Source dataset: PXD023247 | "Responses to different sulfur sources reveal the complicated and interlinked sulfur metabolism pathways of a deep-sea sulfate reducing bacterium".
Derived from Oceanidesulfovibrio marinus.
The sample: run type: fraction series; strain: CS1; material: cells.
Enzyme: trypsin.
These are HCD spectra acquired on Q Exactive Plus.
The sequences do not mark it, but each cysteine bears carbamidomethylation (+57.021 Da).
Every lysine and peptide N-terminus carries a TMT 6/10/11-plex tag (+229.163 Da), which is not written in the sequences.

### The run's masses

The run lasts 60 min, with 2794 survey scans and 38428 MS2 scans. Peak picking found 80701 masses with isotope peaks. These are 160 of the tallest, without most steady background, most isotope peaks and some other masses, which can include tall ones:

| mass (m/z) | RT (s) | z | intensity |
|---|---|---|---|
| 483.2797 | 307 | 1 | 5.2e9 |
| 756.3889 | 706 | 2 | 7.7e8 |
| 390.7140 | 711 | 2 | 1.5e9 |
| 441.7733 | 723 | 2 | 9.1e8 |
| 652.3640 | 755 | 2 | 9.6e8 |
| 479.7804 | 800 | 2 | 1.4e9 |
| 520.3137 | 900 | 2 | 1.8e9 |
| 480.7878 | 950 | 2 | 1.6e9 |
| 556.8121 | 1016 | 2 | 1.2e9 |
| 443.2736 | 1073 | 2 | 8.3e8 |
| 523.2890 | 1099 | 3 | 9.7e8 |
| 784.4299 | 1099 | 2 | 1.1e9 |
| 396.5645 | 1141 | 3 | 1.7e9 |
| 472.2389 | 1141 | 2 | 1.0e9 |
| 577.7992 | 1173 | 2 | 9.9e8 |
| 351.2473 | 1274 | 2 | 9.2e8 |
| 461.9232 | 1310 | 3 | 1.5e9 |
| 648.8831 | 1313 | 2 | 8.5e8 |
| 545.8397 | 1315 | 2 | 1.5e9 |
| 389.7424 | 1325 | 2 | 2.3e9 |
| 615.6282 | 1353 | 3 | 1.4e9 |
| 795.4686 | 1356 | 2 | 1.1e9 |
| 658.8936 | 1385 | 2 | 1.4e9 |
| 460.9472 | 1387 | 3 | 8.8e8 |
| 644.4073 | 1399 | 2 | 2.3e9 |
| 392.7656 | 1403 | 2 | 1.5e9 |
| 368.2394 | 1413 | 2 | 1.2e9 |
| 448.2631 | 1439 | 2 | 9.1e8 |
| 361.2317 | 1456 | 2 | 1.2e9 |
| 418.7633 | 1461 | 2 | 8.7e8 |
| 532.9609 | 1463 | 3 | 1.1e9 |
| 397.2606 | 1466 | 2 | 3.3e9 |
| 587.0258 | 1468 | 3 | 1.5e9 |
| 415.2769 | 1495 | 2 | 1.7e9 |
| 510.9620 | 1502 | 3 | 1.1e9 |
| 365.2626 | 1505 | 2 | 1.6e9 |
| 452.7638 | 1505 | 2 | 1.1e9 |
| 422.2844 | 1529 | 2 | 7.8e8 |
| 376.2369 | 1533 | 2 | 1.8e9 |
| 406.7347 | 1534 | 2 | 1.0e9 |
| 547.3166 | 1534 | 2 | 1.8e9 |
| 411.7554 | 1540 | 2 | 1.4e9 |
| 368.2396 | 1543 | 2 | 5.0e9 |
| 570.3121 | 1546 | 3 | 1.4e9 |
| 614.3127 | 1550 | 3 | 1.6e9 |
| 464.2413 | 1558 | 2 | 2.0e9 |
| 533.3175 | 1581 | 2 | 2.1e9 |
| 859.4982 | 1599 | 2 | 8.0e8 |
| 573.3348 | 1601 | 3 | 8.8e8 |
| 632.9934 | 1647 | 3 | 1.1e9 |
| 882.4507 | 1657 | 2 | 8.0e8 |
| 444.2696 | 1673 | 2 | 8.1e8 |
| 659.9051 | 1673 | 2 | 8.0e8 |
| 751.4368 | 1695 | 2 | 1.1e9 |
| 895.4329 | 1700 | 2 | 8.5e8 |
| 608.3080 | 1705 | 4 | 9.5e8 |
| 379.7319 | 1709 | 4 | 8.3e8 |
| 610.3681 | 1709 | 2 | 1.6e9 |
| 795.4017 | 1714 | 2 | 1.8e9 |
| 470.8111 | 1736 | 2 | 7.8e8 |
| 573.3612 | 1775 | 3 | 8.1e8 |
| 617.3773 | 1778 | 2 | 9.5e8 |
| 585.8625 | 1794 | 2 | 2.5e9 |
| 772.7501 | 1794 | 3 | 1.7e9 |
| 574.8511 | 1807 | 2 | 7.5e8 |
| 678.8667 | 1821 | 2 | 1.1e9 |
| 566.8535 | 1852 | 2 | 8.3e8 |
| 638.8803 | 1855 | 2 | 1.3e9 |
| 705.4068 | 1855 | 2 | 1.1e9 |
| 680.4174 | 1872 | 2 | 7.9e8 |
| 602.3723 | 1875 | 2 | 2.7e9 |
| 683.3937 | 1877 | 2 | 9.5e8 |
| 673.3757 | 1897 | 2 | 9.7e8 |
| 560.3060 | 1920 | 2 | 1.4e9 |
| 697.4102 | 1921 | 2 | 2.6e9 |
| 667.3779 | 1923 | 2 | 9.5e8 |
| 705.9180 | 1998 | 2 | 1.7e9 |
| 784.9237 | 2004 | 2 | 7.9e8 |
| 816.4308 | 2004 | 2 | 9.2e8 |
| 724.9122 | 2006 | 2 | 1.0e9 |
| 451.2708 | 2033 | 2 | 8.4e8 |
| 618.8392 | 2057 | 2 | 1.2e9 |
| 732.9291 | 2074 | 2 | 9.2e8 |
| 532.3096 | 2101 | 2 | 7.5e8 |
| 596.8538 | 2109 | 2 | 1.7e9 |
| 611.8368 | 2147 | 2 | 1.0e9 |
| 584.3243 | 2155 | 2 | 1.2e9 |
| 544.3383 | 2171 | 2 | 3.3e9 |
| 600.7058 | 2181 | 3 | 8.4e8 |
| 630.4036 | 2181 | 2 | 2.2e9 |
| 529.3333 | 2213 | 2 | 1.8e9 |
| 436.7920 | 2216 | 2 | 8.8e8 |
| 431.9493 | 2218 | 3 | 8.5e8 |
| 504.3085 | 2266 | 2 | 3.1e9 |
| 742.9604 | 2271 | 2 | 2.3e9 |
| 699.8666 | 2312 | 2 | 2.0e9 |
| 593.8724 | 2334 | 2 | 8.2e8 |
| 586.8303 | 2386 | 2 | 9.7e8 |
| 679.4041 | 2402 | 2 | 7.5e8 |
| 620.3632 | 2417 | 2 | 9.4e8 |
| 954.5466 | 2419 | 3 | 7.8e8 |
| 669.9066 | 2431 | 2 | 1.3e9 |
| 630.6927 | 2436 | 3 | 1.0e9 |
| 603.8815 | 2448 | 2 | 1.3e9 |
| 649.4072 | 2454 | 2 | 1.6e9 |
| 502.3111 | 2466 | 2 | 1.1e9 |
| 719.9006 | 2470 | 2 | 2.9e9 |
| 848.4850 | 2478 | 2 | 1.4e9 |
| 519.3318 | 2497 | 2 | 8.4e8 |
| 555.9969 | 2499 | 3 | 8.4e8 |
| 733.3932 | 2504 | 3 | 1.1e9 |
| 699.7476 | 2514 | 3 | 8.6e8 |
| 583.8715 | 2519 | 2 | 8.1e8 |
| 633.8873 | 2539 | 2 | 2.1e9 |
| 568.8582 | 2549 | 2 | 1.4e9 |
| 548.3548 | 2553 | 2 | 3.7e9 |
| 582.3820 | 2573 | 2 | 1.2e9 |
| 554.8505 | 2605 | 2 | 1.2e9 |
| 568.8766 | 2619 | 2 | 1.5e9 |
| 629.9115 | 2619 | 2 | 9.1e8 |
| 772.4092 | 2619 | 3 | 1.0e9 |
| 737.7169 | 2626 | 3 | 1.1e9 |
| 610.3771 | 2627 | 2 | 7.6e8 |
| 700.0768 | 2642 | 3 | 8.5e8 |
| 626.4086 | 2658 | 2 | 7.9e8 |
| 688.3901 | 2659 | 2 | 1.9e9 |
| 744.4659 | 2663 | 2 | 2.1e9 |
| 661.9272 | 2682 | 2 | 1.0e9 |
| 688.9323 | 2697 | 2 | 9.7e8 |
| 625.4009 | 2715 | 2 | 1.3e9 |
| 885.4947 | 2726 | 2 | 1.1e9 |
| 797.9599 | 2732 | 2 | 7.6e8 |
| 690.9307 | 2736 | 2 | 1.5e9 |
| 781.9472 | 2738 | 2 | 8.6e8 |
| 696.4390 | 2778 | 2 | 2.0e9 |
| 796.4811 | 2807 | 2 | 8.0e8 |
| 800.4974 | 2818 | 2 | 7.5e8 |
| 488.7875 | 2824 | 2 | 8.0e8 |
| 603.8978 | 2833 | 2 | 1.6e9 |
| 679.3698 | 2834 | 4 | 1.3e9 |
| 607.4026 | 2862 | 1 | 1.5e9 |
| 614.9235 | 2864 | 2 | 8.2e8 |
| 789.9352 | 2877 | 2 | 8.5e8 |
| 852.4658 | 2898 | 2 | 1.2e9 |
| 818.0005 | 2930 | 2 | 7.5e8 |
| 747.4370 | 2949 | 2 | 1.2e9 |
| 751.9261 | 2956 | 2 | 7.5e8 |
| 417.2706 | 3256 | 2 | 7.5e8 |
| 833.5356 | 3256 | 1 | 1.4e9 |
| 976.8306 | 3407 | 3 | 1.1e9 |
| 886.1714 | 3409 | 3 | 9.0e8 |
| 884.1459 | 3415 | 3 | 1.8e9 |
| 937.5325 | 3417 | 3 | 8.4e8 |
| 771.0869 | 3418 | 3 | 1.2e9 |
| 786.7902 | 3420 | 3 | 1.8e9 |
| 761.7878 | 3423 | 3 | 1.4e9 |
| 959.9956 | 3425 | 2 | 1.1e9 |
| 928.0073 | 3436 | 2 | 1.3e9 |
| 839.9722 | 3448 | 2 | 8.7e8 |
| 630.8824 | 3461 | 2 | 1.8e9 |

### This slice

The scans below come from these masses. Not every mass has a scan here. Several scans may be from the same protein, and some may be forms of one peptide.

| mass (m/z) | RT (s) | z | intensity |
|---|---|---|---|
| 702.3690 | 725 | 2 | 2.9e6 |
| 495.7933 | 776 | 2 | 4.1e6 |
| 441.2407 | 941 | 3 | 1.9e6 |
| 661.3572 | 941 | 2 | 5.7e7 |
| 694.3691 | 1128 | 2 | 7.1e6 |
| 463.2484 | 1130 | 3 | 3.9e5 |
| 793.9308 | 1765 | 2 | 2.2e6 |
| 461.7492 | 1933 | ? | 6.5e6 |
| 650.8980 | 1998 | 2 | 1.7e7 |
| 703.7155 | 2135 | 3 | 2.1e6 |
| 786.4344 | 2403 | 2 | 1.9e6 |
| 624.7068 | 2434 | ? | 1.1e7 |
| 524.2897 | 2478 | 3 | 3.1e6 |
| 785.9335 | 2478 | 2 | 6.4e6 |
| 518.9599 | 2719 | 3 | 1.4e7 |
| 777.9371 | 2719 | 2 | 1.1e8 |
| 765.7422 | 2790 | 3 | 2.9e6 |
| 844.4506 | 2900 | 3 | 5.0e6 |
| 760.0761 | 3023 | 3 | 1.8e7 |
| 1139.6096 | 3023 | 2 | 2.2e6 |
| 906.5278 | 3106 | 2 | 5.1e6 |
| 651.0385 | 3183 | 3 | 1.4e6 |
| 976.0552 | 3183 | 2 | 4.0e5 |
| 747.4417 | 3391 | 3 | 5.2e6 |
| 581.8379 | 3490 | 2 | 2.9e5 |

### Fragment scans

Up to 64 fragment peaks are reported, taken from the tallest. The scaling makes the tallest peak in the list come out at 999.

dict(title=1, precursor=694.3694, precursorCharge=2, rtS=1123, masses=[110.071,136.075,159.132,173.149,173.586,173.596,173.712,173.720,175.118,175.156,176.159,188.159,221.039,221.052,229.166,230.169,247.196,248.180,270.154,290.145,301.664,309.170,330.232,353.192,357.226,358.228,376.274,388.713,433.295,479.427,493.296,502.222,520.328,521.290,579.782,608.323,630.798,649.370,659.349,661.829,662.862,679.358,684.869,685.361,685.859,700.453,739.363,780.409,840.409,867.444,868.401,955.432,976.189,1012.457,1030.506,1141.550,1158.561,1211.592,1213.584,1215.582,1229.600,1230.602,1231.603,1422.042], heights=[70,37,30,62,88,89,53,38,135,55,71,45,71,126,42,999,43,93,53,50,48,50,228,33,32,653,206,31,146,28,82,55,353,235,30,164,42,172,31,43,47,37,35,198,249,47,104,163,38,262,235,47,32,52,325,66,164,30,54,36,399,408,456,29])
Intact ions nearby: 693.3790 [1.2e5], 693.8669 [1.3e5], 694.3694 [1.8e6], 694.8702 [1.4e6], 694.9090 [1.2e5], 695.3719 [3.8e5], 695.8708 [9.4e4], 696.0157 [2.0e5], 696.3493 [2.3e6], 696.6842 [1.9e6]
Peptide: QYSMESGK
Reliability: secure
Protein: Transcription termination factor Rho (rho, A0A6P1ZIF2)
Ion assignments: imm(Y) 136.075, cleaved tag 230.169, a1 330.232, b1 358.228, y1 376.274, y2 433.295, a2 493.296, y3 520.328, b2 521.290, b3 608.323, y4 649.370, parent-H2O 2+ 685.361, parent-NH3 2+ 685.859, b4 739.363, y5 780.409, a5 840.409, y6 867.444, b5 868.401, b6 955.432, b7 1012.457, y7 1030.506

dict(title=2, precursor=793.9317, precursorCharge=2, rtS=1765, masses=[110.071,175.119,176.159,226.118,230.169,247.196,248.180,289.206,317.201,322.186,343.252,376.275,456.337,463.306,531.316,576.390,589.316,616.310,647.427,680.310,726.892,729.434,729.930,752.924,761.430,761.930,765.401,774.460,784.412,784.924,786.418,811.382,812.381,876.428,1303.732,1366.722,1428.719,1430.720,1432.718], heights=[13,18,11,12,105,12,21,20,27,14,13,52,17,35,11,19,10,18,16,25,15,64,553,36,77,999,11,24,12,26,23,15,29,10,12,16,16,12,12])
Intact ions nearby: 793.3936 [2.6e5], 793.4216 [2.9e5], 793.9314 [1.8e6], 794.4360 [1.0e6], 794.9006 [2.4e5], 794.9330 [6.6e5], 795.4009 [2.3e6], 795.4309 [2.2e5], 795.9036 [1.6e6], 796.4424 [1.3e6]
Peptide: SM(ox)SELM(ox)ALSK
Reliability: probable
Protein: Transcription termination factor Rho (rho, A0A6P1ZIF2)
Ion assignments: cleaved tag 230.169, a1 289.206, b1 317.201, y1 376.275, y2 463.306, y3 576.390, b4-CH4SO 616.310, y4 647.427, b4 680.310, parent-CH4SO 2+ 761.930, parent-H2O 2+ 784.924, b6-CH4SO 876.428

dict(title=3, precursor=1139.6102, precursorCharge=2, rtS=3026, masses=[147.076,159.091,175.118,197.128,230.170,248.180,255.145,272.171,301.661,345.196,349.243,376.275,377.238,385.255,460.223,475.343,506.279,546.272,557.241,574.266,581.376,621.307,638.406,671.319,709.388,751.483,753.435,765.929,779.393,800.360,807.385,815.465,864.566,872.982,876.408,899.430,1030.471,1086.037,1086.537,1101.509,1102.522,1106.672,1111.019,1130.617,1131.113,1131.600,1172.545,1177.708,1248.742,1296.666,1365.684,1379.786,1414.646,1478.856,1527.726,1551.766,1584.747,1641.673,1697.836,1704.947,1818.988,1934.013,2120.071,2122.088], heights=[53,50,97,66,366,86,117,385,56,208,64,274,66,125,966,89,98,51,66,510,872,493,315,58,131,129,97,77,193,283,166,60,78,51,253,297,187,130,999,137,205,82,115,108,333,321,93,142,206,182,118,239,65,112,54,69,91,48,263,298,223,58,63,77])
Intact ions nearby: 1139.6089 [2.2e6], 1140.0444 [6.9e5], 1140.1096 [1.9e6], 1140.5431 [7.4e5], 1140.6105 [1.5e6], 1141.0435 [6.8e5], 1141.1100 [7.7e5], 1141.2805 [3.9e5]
Peptide: DDNPEVMAANQLGIPVIPR
Reliability: secure
Protein: UDP-N-acetylmuramate--L-alanine ligase (murC, A0ABX6NFP6)
Ion assignments: y1 175.118, int. PV 197.128, cleaved tag 230.170, y2-NH3 255.145, y2 272.171, b1 345.196, y3 385.255, b2 460.223, a3 546.272, b3-NH3 557.241, b3 574.266, y5 581.376, b4 671.319, y7 751.483, b5 800.360, y8 864.566, b6 899.430, b7 1030.471, b8 1101.509, y10 1106.672, b9 1172.545, y11 1177.708, y12 1248.742, y13 1379.786, b11 1414.646, y14 1478.856, b12 1527.726, b13 1584.747, b14 1697.836, y16 1704.947, y17 1818.988, y18 1934.013

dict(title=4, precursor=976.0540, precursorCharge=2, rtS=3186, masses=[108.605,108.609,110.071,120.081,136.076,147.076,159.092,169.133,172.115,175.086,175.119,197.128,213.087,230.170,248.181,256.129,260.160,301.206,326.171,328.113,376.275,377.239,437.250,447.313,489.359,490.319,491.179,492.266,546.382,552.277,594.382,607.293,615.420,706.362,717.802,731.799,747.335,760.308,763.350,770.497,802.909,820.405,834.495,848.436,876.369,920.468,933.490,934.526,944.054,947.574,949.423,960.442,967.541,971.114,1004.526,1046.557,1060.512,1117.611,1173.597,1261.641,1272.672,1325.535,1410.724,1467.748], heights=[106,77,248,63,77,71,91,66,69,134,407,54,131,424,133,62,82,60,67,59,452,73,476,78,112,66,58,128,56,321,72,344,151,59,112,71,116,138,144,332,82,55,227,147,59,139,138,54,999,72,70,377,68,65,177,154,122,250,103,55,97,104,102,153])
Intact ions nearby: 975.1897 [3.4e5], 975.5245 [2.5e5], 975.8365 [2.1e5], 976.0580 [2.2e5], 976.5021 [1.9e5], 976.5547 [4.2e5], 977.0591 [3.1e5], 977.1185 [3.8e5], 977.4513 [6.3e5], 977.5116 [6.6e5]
Peptide: FDDVNLALPTM(ox)LK
Reliability: secure
Protein: UDP-N-acetylmuramate--L-alanine ligase (murC, A0ABX6NFP6)
Ion assignments: imm(F) 120.081, cleaved tag 230.170, y1 376.275, b1 377.239, y2 489.359, b2 492.266, b3 607.293, b4 706.362, y5-CH4SO 770.497, b5 820.405, y5 834.495, b6 933.490, parent-CH4SO 2+ 944.054, y6 947.574, parent-NH3 2+ 967.541, b7 1004.526, b8 1117.611

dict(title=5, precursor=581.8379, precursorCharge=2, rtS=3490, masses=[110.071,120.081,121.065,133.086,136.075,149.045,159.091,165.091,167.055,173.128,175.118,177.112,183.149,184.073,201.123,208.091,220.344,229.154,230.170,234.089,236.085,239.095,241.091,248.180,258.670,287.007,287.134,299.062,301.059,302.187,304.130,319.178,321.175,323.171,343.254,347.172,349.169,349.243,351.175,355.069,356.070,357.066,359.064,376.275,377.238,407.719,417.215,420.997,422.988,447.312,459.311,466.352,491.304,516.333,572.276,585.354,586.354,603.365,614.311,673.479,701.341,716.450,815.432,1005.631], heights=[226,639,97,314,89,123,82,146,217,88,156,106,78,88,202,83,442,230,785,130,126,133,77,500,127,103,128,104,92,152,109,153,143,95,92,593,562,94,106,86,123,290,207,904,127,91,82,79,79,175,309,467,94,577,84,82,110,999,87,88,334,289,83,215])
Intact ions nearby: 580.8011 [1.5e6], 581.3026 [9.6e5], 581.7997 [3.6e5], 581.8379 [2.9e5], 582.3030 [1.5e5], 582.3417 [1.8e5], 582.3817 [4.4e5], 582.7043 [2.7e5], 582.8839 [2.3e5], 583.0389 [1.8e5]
Peptide: no peptide assigned

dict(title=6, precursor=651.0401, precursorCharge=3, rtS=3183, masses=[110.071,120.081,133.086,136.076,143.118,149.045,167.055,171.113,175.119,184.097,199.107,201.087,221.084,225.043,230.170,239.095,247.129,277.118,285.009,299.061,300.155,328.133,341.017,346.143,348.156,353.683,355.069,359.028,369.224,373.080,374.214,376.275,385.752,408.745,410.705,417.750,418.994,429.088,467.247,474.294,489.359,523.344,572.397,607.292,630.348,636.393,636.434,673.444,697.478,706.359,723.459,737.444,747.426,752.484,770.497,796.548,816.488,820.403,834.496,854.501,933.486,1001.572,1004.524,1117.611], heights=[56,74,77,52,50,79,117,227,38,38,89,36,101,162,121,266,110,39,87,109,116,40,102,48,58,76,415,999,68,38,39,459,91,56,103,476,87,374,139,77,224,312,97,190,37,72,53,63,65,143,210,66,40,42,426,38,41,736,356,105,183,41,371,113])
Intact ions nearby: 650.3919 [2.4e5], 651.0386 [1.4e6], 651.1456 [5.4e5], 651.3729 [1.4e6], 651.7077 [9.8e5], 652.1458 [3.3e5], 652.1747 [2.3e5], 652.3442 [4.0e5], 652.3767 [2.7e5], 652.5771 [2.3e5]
The same neutral mass as scan 4, in a different charge state and at about the same time. The peaks in common include that scan's b4, b5, b6, b7, b8, y1, y2 and y5.
Peptide: FDDVNLALPTM(ox)LK
Reliability: secure
Protein: UDP-N-acetylmuramate--L-alanine ligase (murC, A0ABX6NFP6)
Ion assignments: imm(F) 120.081, cleaved tag 230.170, int. PTM(ox)-H2O 328.133, int. PTM(ox) 346.143, y4 2+ 369.224, y1 376.275, y5-CH4SO 2+ 385.752, y5-H2O 2+ 408.745, y5 2+ 417.750, y6 2+ 474.294, y2 489.359, y3-CH4SO 572.397, b3 607.292, y3 636.393, y4-CH4SO 673.444, b4 706.359, y4 737.444, y5-CH4SO 770.497, y5-H2O 816.488, b5 820.403, y5 834.496, b6 933.486, b7 1004.524, b8 1117.611

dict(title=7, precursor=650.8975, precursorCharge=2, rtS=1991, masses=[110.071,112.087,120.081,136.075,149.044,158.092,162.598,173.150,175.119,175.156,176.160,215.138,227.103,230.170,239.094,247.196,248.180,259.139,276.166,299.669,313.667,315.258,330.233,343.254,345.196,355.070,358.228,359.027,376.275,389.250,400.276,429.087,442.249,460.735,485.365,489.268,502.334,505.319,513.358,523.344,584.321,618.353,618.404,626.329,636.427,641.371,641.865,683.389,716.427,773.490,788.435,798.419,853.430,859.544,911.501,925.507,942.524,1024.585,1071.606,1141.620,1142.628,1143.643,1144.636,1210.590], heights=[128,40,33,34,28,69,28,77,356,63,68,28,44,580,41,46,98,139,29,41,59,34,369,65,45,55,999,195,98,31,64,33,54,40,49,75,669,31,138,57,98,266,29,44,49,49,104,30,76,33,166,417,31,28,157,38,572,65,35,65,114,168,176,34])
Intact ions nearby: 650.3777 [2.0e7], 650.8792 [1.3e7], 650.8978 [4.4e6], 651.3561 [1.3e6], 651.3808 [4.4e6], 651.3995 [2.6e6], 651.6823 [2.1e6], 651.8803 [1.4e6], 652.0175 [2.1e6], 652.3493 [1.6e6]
Peptide: LGIPGEEK
Reliability: uncertain
Protein: FAD-binding protein (E8L03_13125, A0ABX6NM56), if the peptide is right
Ion assignments: cleaved tag 230.170, a1 315.258, b1 343.254, y1 376.275, b2 400.276, a3 485.365, y2 505.319, b3 513.358, y5 788.435
Another precursor seems to contribute: QPEVDLLTR (2+, m/z 650.38): y1 175.119, y2 276.166, y3 389.250, y4 502.334, b3 584.321, b4 683.389, y6 716.427, b5 798.419, b6 911.501, y8 942.524, b7 1024.585

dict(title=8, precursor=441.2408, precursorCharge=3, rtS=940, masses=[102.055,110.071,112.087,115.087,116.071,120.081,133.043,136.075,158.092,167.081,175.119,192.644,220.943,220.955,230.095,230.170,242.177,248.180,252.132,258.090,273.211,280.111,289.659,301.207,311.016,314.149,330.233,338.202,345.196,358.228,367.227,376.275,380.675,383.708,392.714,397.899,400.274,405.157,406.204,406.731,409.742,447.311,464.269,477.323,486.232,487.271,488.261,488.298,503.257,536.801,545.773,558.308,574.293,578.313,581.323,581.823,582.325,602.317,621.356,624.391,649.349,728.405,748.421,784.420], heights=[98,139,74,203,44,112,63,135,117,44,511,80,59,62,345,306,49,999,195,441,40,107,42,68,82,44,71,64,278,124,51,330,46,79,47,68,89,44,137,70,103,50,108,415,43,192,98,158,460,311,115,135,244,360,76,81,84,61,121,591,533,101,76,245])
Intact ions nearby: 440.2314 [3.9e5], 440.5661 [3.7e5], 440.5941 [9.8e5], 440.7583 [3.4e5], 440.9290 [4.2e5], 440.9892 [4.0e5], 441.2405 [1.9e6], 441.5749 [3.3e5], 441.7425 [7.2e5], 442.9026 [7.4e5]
Peptide: AYNAVAPSSGR
Reliability: secure
Protein: Transcription termination factor Rho (rho, A0A6P1ZIF2)
Ion assignments: imm(R-NH3) 112.087, imm(Y) 136.075, y1-NH3 158.092, y1 175.119, cleaved tag 230.170, y5 2+ 252.132, a1 273.211, b1 301.207, y4 406.204, b2 464.269, y5-NH3 486.232, y5 503.257, y6 574.293, b3 578.313, a4 621.356, b4 649.349, b5 748.421

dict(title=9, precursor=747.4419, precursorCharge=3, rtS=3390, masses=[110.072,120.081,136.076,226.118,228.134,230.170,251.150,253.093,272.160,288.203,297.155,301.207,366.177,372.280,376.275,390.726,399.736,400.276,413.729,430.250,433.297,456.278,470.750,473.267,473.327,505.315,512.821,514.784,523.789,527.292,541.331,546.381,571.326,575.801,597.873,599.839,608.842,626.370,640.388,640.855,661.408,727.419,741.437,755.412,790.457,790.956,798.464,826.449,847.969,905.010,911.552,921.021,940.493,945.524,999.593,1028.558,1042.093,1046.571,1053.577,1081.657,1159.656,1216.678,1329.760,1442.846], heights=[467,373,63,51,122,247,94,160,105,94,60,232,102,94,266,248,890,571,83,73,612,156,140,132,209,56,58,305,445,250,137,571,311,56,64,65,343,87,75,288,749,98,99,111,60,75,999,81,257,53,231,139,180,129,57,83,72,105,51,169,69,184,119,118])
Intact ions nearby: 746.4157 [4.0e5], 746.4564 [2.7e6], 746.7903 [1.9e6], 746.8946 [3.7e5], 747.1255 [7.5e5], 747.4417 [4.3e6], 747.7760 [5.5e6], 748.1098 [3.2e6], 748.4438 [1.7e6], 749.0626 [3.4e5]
Peptide: AVPETAFTLGLLHDIGK
Reliability: secure
Protein: HDOD domain-containing protein (E8L03_04065, A0ABX6NC28)
Ion assignments: imm(H) 110.072, imm(F) 120.081, cleaved tag 230.170, int. LH 251.150, int. HD 253.093, int. TLG 272.160, b1 301.207, int. LHD 366.177, a2 372.280, y1 376.275, y5 2+ 399.736, b2 400.276, y2 433.297, y6 2+ 456.278, y7 2+ 512.821, y8 2+ 541.331, y3 546.381, y9 2+ 597.873, b4 626.370, y4 661.408, b5 727.419, parent-H2O 3+ 741.437, b13 2+ 790.457, b13 2+ isotope 790.956, b14 2+ 847.969, y6 911.552, y15 2+ 921.021, b7 945.524, b8-H2O 1028.558, b8 1046.571, y8 1081.657, b9 1159.656, b10 1216.678, b11 1329.760, b12 1442.846

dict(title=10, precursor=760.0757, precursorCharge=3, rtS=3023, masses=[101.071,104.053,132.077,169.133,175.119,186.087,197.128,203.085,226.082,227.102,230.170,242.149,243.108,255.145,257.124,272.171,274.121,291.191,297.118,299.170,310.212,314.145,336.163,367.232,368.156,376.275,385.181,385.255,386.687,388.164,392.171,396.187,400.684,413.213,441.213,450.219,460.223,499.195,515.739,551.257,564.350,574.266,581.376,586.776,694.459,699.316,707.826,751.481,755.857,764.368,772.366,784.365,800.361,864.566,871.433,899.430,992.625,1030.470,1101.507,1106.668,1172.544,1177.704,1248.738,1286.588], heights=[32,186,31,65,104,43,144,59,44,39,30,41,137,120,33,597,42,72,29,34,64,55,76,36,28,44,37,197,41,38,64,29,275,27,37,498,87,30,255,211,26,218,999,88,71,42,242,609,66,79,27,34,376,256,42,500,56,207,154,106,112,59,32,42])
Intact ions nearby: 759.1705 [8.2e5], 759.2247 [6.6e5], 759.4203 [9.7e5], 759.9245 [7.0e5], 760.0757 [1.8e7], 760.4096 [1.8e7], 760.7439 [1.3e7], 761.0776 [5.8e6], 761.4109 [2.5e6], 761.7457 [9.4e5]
The same neutral mass as scan 3, in a different charge state and at about the same time. Recurring here: that scan's y2, y3, y5, y7, y8, y10, y11 and y12.
Peptide: DDNPEVMAANQLGIPVIPR
Reliability: secure
Protein: UDP-N-acetylmuramate--L-alanine ligase (murC, A0ABX6NFP6)
Ion assignments: imm(Q) 101.071, imm(M) 104.053, int. PV-CO 169.133, y1 175.119, int. AN 186.087, int. PV 197.128, int. MA 203.085, int. PE 227.102, cleaved tag 230.170, int. QL 242.149, int. NQ 243.108, y2-NH3 255.145, int. AAN 257.124, y2 272.171, int. MAA 274.121, y5 2+ 291.191, int. QLG 299.170, int. IPV 310.212, int. ANQ 314.145, int. GIPV 367.232, int. AANQ 385.181, y3 385.255, int. MAAN 388.164, int. NQLG 413.213, b2 460.223, y5-NH3 564.350, b3 574.266, y5 581.376, y6 694.459, y7 751.481, a5 772.366, b5 800.361, y8 864.566, a6 871.433, b6 899.430, y9 992.625, b7 1030.470, b8 1101.507, y10 1106.668, b9 1172.544, y11 1177.704, y12 1248.738, b10 1286.588

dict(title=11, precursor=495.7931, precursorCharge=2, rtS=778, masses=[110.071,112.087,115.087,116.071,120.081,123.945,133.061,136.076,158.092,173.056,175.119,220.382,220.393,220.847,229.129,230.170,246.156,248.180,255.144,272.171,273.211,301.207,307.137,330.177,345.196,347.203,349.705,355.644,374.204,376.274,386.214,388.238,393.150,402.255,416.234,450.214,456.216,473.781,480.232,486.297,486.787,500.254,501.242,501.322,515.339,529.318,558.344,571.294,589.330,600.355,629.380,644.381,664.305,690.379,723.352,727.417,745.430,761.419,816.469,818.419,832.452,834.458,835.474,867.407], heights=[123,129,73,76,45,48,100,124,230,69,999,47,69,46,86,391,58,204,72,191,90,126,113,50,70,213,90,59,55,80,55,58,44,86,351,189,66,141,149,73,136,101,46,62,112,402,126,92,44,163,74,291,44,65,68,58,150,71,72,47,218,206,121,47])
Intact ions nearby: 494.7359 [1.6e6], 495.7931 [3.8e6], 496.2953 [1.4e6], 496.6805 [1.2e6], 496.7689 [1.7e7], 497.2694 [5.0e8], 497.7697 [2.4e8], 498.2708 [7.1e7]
Peptide: ATIETAR
Reliability: favoured
Protein: UDP-N-acetylmuramate--L-alanine ligase (murC, A0ABX6NFP6), if the peptide is right
Ion assignments: imm(R-NH3) 112.087, y1-NH3 158.092, y1 175.119, y2-NH3 229.129, cleaved tag 230.170, y2 246.156, a1 273.211, b1 301.207, y3-NH3 330.177, y3 347.203, b2 402.255, parent-H2O 2+ 486.787, b3 515.339, y5 589.330, b4 644.381, y6 690.379, b5-H2O 727.417, b5 745.430, b6 816.469

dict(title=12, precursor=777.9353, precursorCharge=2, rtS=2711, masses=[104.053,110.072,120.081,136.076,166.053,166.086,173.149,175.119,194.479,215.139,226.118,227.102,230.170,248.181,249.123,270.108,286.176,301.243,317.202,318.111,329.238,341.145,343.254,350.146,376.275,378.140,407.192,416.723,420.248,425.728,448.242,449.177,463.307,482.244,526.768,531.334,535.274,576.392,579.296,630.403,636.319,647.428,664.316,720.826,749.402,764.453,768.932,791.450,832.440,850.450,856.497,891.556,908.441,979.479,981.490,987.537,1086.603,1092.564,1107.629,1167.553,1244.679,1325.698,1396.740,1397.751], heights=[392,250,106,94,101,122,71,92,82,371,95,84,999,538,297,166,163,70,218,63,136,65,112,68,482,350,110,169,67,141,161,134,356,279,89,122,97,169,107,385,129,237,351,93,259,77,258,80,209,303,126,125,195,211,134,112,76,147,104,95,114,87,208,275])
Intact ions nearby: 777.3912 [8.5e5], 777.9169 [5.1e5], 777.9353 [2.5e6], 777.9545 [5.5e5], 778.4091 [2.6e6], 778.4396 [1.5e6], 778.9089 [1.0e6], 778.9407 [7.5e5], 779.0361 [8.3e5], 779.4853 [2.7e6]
Against scan 2, this peptide measures about 31.99 Da lighter. Shared peaks include that scan's b1, y1, y2, y3 and y4.
Peptide: SMSELMALSK
Reliability: secure
Protein: Transcription termination factor Rho (rho, A0A6P1ZIF2)
Ion assignments: imm(M) 104.053, cleaved tag 230.170, b1 317.202, y1 376.275, a2 420.248, b2 448.242, y2 463.307, b3 535.274, y3 576.392, y4-NH3 630.403, a4 636.319, y4 647.428, b4 664.316, parent-H2O 2+ 768.932, y6 891.556, b6 908.441, b7 979.479, b8 1092.564, y8 1107.629

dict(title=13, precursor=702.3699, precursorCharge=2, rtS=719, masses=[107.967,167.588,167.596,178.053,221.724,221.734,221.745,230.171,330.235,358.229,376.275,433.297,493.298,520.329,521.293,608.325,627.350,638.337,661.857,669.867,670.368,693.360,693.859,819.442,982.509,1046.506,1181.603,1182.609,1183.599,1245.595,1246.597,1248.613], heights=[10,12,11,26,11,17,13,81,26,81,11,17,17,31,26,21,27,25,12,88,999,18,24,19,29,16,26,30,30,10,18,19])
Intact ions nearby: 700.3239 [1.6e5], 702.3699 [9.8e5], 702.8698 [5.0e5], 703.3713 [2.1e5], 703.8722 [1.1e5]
Against scan 1, the neutral mass is about 16.00 Da heavier. Shared peaks include that scan's b1, b2, b3, y1, y2 and y3. Shifted by that mass: scan 1's y7 to 1046.506.
Peptide: QYSM(ox)ESGK
Reliability: secure
Protein: Transcription termination factor Rho (rho, A0A6P1ZIF2)
Ion assignments: cleaved tag 230.171, a1 330.235, b1 358.229, y1 376.275, y2 433.297, a2 493.298, y3 520.329, b2 521.293, b3 608.325, parent-CH4SO 2+ 670.368, parent-H2O 2+ 693.360, parent-NH3 2+ 693.859, y6-CH4SO 819.442, y7-CH4SO 982.509, y7 1046.506

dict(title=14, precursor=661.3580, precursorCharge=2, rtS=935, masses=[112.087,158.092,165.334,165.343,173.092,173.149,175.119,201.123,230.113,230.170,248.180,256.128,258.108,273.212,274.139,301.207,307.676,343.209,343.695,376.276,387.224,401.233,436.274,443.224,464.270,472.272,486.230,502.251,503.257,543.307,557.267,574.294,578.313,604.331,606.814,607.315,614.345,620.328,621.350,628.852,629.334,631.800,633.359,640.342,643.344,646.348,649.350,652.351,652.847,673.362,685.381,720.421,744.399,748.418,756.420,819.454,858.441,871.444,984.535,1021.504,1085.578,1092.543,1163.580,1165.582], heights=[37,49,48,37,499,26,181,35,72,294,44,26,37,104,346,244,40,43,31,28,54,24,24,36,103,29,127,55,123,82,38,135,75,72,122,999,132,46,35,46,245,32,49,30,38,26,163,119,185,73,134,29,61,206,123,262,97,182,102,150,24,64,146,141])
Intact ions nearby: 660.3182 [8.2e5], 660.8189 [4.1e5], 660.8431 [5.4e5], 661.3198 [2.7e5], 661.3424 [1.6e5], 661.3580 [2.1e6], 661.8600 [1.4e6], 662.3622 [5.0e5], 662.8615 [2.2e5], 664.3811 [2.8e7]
Same neutral mass as scan 8, at another charge and at about the same time. Shared peaks include that scan's b1, b2, b3, b4, b5, y1, y5 and y6.
Peptide: AYNAVAPSSGR
Reliability: secure
Protein: Transcription termination factor Rho (rho, A0A6P1ZIF2)
Ion assignments: imm(R-NH3) 112.087, y1-NH3 158.092, y1 175.119, cleaved tag 230.170, int. APS 256.128, a1 273.212, b1 301.207, a2 436.274, b2 464.270, y5-NH3 486.230, y10-H2O 2+ 502.251, y5 503.257, y6-NH3 557.267, y6 574.294, b3 578.313, a4 621.350, b4 649.350, parent-H2O 2+ 652.351, parent-NH3 2+ 652.847, y7 673.362, a5 720.421, y8 744.399, b5 748.418, b6 819.454, y9 858.441, y10 1021.504

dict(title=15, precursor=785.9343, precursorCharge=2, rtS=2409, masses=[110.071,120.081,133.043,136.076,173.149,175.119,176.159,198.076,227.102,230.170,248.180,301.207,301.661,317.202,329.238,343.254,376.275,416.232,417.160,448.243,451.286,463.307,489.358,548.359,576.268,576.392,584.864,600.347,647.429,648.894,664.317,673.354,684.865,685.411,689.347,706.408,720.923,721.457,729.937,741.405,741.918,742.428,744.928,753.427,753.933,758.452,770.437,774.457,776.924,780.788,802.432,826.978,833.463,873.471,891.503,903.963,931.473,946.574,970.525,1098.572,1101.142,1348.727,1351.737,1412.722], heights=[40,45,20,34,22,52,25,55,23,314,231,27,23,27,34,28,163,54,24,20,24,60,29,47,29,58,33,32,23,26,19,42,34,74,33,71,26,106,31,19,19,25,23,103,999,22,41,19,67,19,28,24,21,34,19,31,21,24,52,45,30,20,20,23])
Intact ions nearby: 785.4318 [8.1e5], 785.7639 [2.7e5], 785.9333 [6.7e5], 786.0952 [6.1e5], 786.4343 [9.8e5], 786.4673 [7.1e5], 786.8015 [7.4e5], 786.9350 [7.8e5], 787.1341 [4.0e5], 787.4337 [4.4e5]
Against scan 2, this peptide measures about 15.99 Da lighter. Shared peaks include scan 2's b1, y1, y2, y3 and y4. Shifted by that mass: scan 2's b4 to 664.317.
Peptide: SMSELM(ox)ALSK
Reliability: probable
Protein: Transcription termination factor Rho (rho, A0A6P1ZIF2)
Ion assignments: cleaved tag 230.170, b1 317.202, y1 376.275, b2 448.243, y2 463.307, y3 576.392, y4 647.429, b4 664.317, parent-CH4SO 2+ 753.933, parent-H2O 2+ 776.924, b7-CH4SO 931.473

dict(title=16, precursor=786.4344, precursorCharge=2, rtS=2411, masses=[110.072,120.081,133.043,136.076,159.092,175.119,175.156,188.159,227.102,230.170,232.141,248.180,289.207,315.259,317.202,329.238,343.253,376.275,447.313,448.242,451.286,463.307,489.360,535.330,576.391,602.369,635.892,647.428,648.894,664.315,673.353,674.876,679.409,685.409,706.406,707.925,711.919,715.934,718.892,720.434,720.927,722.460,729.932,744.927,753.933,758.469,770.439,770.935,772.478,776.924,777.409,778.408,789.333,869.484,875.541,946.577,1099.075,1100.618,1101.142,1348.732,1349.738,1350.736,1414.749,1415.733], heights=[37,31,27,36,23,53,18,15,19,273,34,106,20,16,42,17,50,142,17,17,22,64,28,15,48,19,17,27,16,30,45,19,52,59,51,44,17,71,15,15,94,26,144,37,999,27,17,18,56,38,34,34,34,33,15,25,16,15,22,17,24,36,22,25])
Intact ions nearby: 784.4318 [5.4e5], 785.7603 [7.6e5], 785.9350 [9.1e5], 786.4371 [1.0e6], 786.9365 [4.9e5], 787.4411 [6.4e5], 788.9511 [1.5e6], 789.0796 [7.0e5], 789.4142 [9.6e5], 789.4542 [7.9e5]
Peptide: SMSELM(ox)ALSK selected as M+1
Reliability: probable
Protein: Transcription termination factor Rho (rho, A0A6P1ZIF2)
Ion assignments: cleaved tag 230.170, a1 289.207, b1 317.202, y1 376.275, b2 448.242, y2 463.307, y3 576.391, y4 647.428, b4 664.315, parent-CH4SO 2+ 753.933, parent-H2O 2+ 776.924

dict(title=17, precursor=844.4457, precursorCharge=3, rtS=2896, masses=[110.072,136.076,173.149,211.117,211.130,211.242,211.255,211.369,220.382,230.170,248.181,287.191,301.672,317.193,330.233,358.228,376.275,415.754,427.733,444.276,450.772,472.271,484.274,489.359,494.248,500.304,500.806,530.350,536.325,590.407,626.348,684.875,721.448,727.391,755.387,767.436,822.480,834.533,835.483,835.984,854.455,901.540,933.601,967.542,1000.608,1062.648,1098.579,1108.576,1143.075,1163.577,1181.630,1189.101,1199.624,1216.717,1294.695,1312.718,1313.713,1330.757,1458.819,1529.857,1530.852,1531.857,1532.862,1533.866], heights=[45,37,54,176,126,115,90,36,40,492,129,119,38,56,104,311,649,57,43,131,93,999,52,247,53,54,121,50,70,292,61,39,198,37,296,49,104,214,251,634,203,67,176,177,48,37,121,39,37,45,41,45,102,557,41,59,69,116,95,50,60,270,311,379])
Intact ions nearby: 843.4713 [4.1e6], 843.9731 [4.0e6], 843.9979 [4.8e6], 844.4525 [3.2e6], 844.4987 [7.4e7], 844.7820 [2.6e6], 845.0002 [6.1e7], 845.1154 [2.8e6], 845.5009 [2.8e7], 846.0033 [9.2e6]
Peptide: no peptide assigned
A peptide near this m/z would explain some peaks: GANPGEVLMTLK (2+, m/z 844.50): b2 358.228, y1 376.275, b3 472.271, y2 489.359, y3 590.407, b5 626.348, y4 721.448, b6 755.387, y5 834.533, b7 854.455, y6 933.601, b8 967.542, y7 1062.648, b9 1098.579, b10 1199.624, y9 1216.717, b11 1312.718, y10 1330.757

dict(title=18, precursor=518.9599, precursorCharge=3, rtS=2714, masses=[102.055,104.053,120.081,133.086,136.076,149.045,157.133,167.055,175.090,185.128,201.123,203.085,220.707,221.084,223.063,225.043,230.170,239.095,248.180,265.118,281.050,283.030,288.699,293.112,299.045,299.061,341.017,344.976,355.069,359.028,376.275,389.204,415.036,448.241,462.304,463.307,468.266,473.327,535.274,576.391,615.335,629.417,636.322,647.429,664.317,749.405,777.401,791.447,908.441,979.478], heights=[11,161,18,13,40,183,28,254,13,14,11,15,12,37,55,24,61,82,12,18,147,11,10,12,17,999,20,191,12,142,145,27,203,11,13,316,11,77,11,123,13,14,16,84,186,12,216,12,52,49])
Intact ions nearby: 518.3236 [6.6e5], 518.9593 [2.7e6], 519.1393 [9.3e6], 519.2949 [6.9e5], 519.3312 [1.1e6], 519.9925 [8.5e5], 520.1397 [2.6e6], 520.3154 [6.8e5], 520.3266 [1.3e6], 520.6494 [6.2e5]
The same neutral mass as scan 12, at another charge and at about the same time. The peaks in common include scan 12's b3, b4, b6, b7, y1, y2, y3 and y4.
Peptide: SMSELMALSK
Reliability: secure
Protein: Transcription termination factor Rho (rho, A0A6P1ZIF2)
Ion assignments: imm(E) 102.055, imm(M) 104.053, cleaved tag 230.170, y3 2+ 288.699, y1 376.275, b2 448.241, y2 463.307, b3 535.274, y3 576.391, y4-H2O 629.417, a4 636.322, y4 647.429, b4 664.317, a5 749.405, b5 777.401, b6 908.441, b7 979.478

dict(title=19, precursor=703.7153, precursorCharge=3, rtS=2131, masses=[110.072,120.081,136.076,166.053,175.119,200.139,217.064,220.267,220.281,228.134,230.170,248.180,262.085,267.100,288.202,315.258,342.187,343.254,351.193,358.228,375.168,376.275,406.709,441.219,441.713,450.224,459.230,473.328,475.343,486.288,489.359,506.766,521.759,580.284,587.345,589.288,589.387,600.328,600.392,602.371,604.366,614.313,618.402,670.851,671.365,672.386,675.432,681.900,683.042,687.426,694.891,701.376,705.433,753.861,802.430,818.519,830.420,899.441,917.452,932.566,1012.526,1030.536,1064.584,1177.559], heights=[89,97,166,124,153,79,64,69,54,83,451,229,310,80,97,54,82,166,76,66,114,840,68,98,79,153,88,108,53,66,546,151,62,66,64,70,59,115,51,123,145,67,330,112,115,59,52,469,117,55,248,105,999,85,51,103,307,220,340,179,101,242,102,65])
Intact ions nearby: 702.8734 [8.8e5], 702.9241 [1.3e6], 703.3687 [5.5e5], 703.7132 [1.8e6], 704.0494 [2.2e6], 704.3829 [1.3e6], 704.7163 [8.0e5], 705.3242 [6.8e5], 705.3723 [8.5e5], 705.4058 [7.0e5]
Peptide: QQNTESIM(ox)NLSELK
Reliability: secure
Protein: Transcription termination factor Rho (rho, A0A6P1ZIF2)
Ion assignments: int. NL-CO 200.139, int. NL 228.134, cleaved tag 230.170, int. M(ox)N 262.085, b1 358.228, int. IM(ox)N 375.168, y1 376.275, b2 486.288, y2 489.359, b3 600.328, y3-H2O 600.392, y3 618.402, y4-H2O 687.426, b4 701.376, y4 705.433, a5 802.430, y5 818.519, b5 830.420, b6-H2O 899.441, b6 917.452, y6 932.566, b7-H2O 1012.526, b7 1030.536

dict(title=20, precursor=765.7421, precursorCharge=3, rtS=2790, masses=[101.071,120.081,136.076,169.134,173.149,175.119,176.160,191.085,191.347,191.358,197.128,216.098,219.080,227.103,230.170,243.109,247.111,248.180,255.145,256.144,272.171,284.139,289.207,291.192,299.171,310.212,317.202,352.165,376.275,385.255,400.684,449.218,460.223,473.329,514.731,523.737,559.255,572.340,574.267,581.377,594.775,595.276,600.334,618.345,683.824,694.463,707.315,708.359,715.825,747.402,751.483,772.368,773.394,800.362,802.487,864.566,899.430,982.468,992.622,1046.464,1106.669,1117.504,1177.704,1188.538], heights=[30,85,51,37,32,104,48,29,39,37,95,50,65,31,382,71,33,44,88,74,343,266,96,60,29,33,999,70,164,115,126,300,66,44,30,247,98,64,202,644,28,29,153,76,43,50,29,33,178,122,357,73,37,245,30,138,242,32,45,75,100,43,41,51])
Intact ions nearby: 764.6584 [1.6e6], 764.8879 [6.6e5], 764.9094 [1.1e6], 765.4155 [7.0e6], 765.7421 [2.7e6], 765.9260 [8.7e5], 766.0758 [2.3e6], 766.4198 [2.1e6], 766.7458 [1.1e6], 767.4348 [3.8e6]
Peptide: DDNPEVM(ox)AANQLGIPVIPR selected as M+1
Reliability: secure
Protein: UDP-N-acetylmuramate--L-alanine ligase (murC, A0ABX6NFP6)
Ion assignments: imm(Q) 101.071, int. PV-CO 169.134, y1 175.119, int. M(ox)A-CO 191.085, int. PV 197.128, int. M(ox)A 219.080, int. PE 227.103, cleaved tag 230.170, int. NQ 243.109, int. VM(ox) 247.111, y2-NH3 255.145, y2 272.171, y5 2+ 291.192, int. QLG 299.171, int. IPV 310.212, a1 317.202, y3 385.255, b2 460.223, b3 574.267, y5 581.377, y6 694.463, y7 751.483, a5 772.368, b5 800.362, y8 864.566, b6 899.430, b7-CH4SO 982.468, y9 992.622, b7 1046.464, y10 1106.669, b8 1117.504, y11 1177.704, b9 1188.538

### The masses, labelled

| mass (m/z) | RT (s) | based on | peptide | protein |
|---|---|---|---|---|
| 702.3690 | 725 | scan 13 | QYSM(ox)ESGK | rho |
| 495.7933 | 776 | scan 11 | ATIETAR (uncertain) | murC, if the peptide is right |
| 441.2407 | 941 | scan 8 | AYNAVAPSSGR | rho |
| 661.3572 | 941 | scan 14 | AYNAVAPSSGR | rho |
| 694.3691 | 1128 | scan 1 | QYSMESGK | rho |
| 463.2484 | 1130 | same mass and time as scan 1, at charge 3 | QYSMESGK | rho |
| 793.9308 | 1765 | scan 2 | SM(ox)SELM(ox)ALSK | rho |
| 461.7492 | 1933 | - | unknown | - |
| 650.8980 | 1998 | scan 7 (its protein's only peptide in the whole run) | LGIPGEEK (uncertain) | FAD-binding protein (A0ABX6NM56), if the peptide is right (rests on one peptide) |
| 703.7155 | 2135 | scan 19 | QQNTESIM(ox)NLSELK | rho |
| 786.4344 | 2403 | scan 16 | SMSELM(ox)ALSK selected as M+1 | rho |
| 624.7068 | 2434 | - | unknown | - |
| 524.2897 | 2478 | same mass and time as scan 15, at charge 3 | SMSELM(ox)ALSK | rho |
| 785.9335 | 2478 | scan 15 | SMSELM(ox)ALSK | rho |
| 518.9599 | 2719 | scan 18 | SMSELMALSK | rho |
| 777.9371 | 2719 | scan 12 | SMSELMALSK | rho |
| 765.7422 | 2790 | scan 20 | DDNPEVM(ox)AANQLGIPVIPR selected as M+1 | murC |
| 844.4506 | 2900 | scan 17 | unknown | - |
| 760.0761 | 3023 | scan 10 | DDNPEVMAANQLGIPVIPR | murC |
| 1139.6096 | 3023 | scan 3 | DDNPEVMAANQLGIPVIPR | murC |
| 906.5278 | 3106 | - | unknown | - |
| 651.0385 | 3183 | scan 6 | FDDVNLALPTM(ox)LK | murC |
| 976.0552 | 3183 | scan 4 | FDDVNLALPTM(ox)LK | murC |
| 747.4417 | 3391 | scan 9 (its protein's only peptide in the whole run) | AVPETAFTLGLLHDIGK | HDOD domain-containing protein (A0ABX6NC28) (rests on one peptide) |
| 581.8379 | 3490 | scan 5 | unknown | - |

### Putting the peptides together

- Scans 1, 2, 8, 12, 13, 14, 15, 16, 18 and 19: 4 peptides of Transcription termination factor Rho (rho, A0A6P1ZIF2). These scans cover residues 11-24, 27-36, 161-168 and 287-297 of its 432 residues.
- Scans 3, 4, 6, 10 and 20: 2 peptides of UDP-N-acetylmuramate--L-alanine ligase (murC, A0ABX6NFP6). These scans cover residues 77-95 and 419-431 of its 454 residues. Scan 11 may belong here too.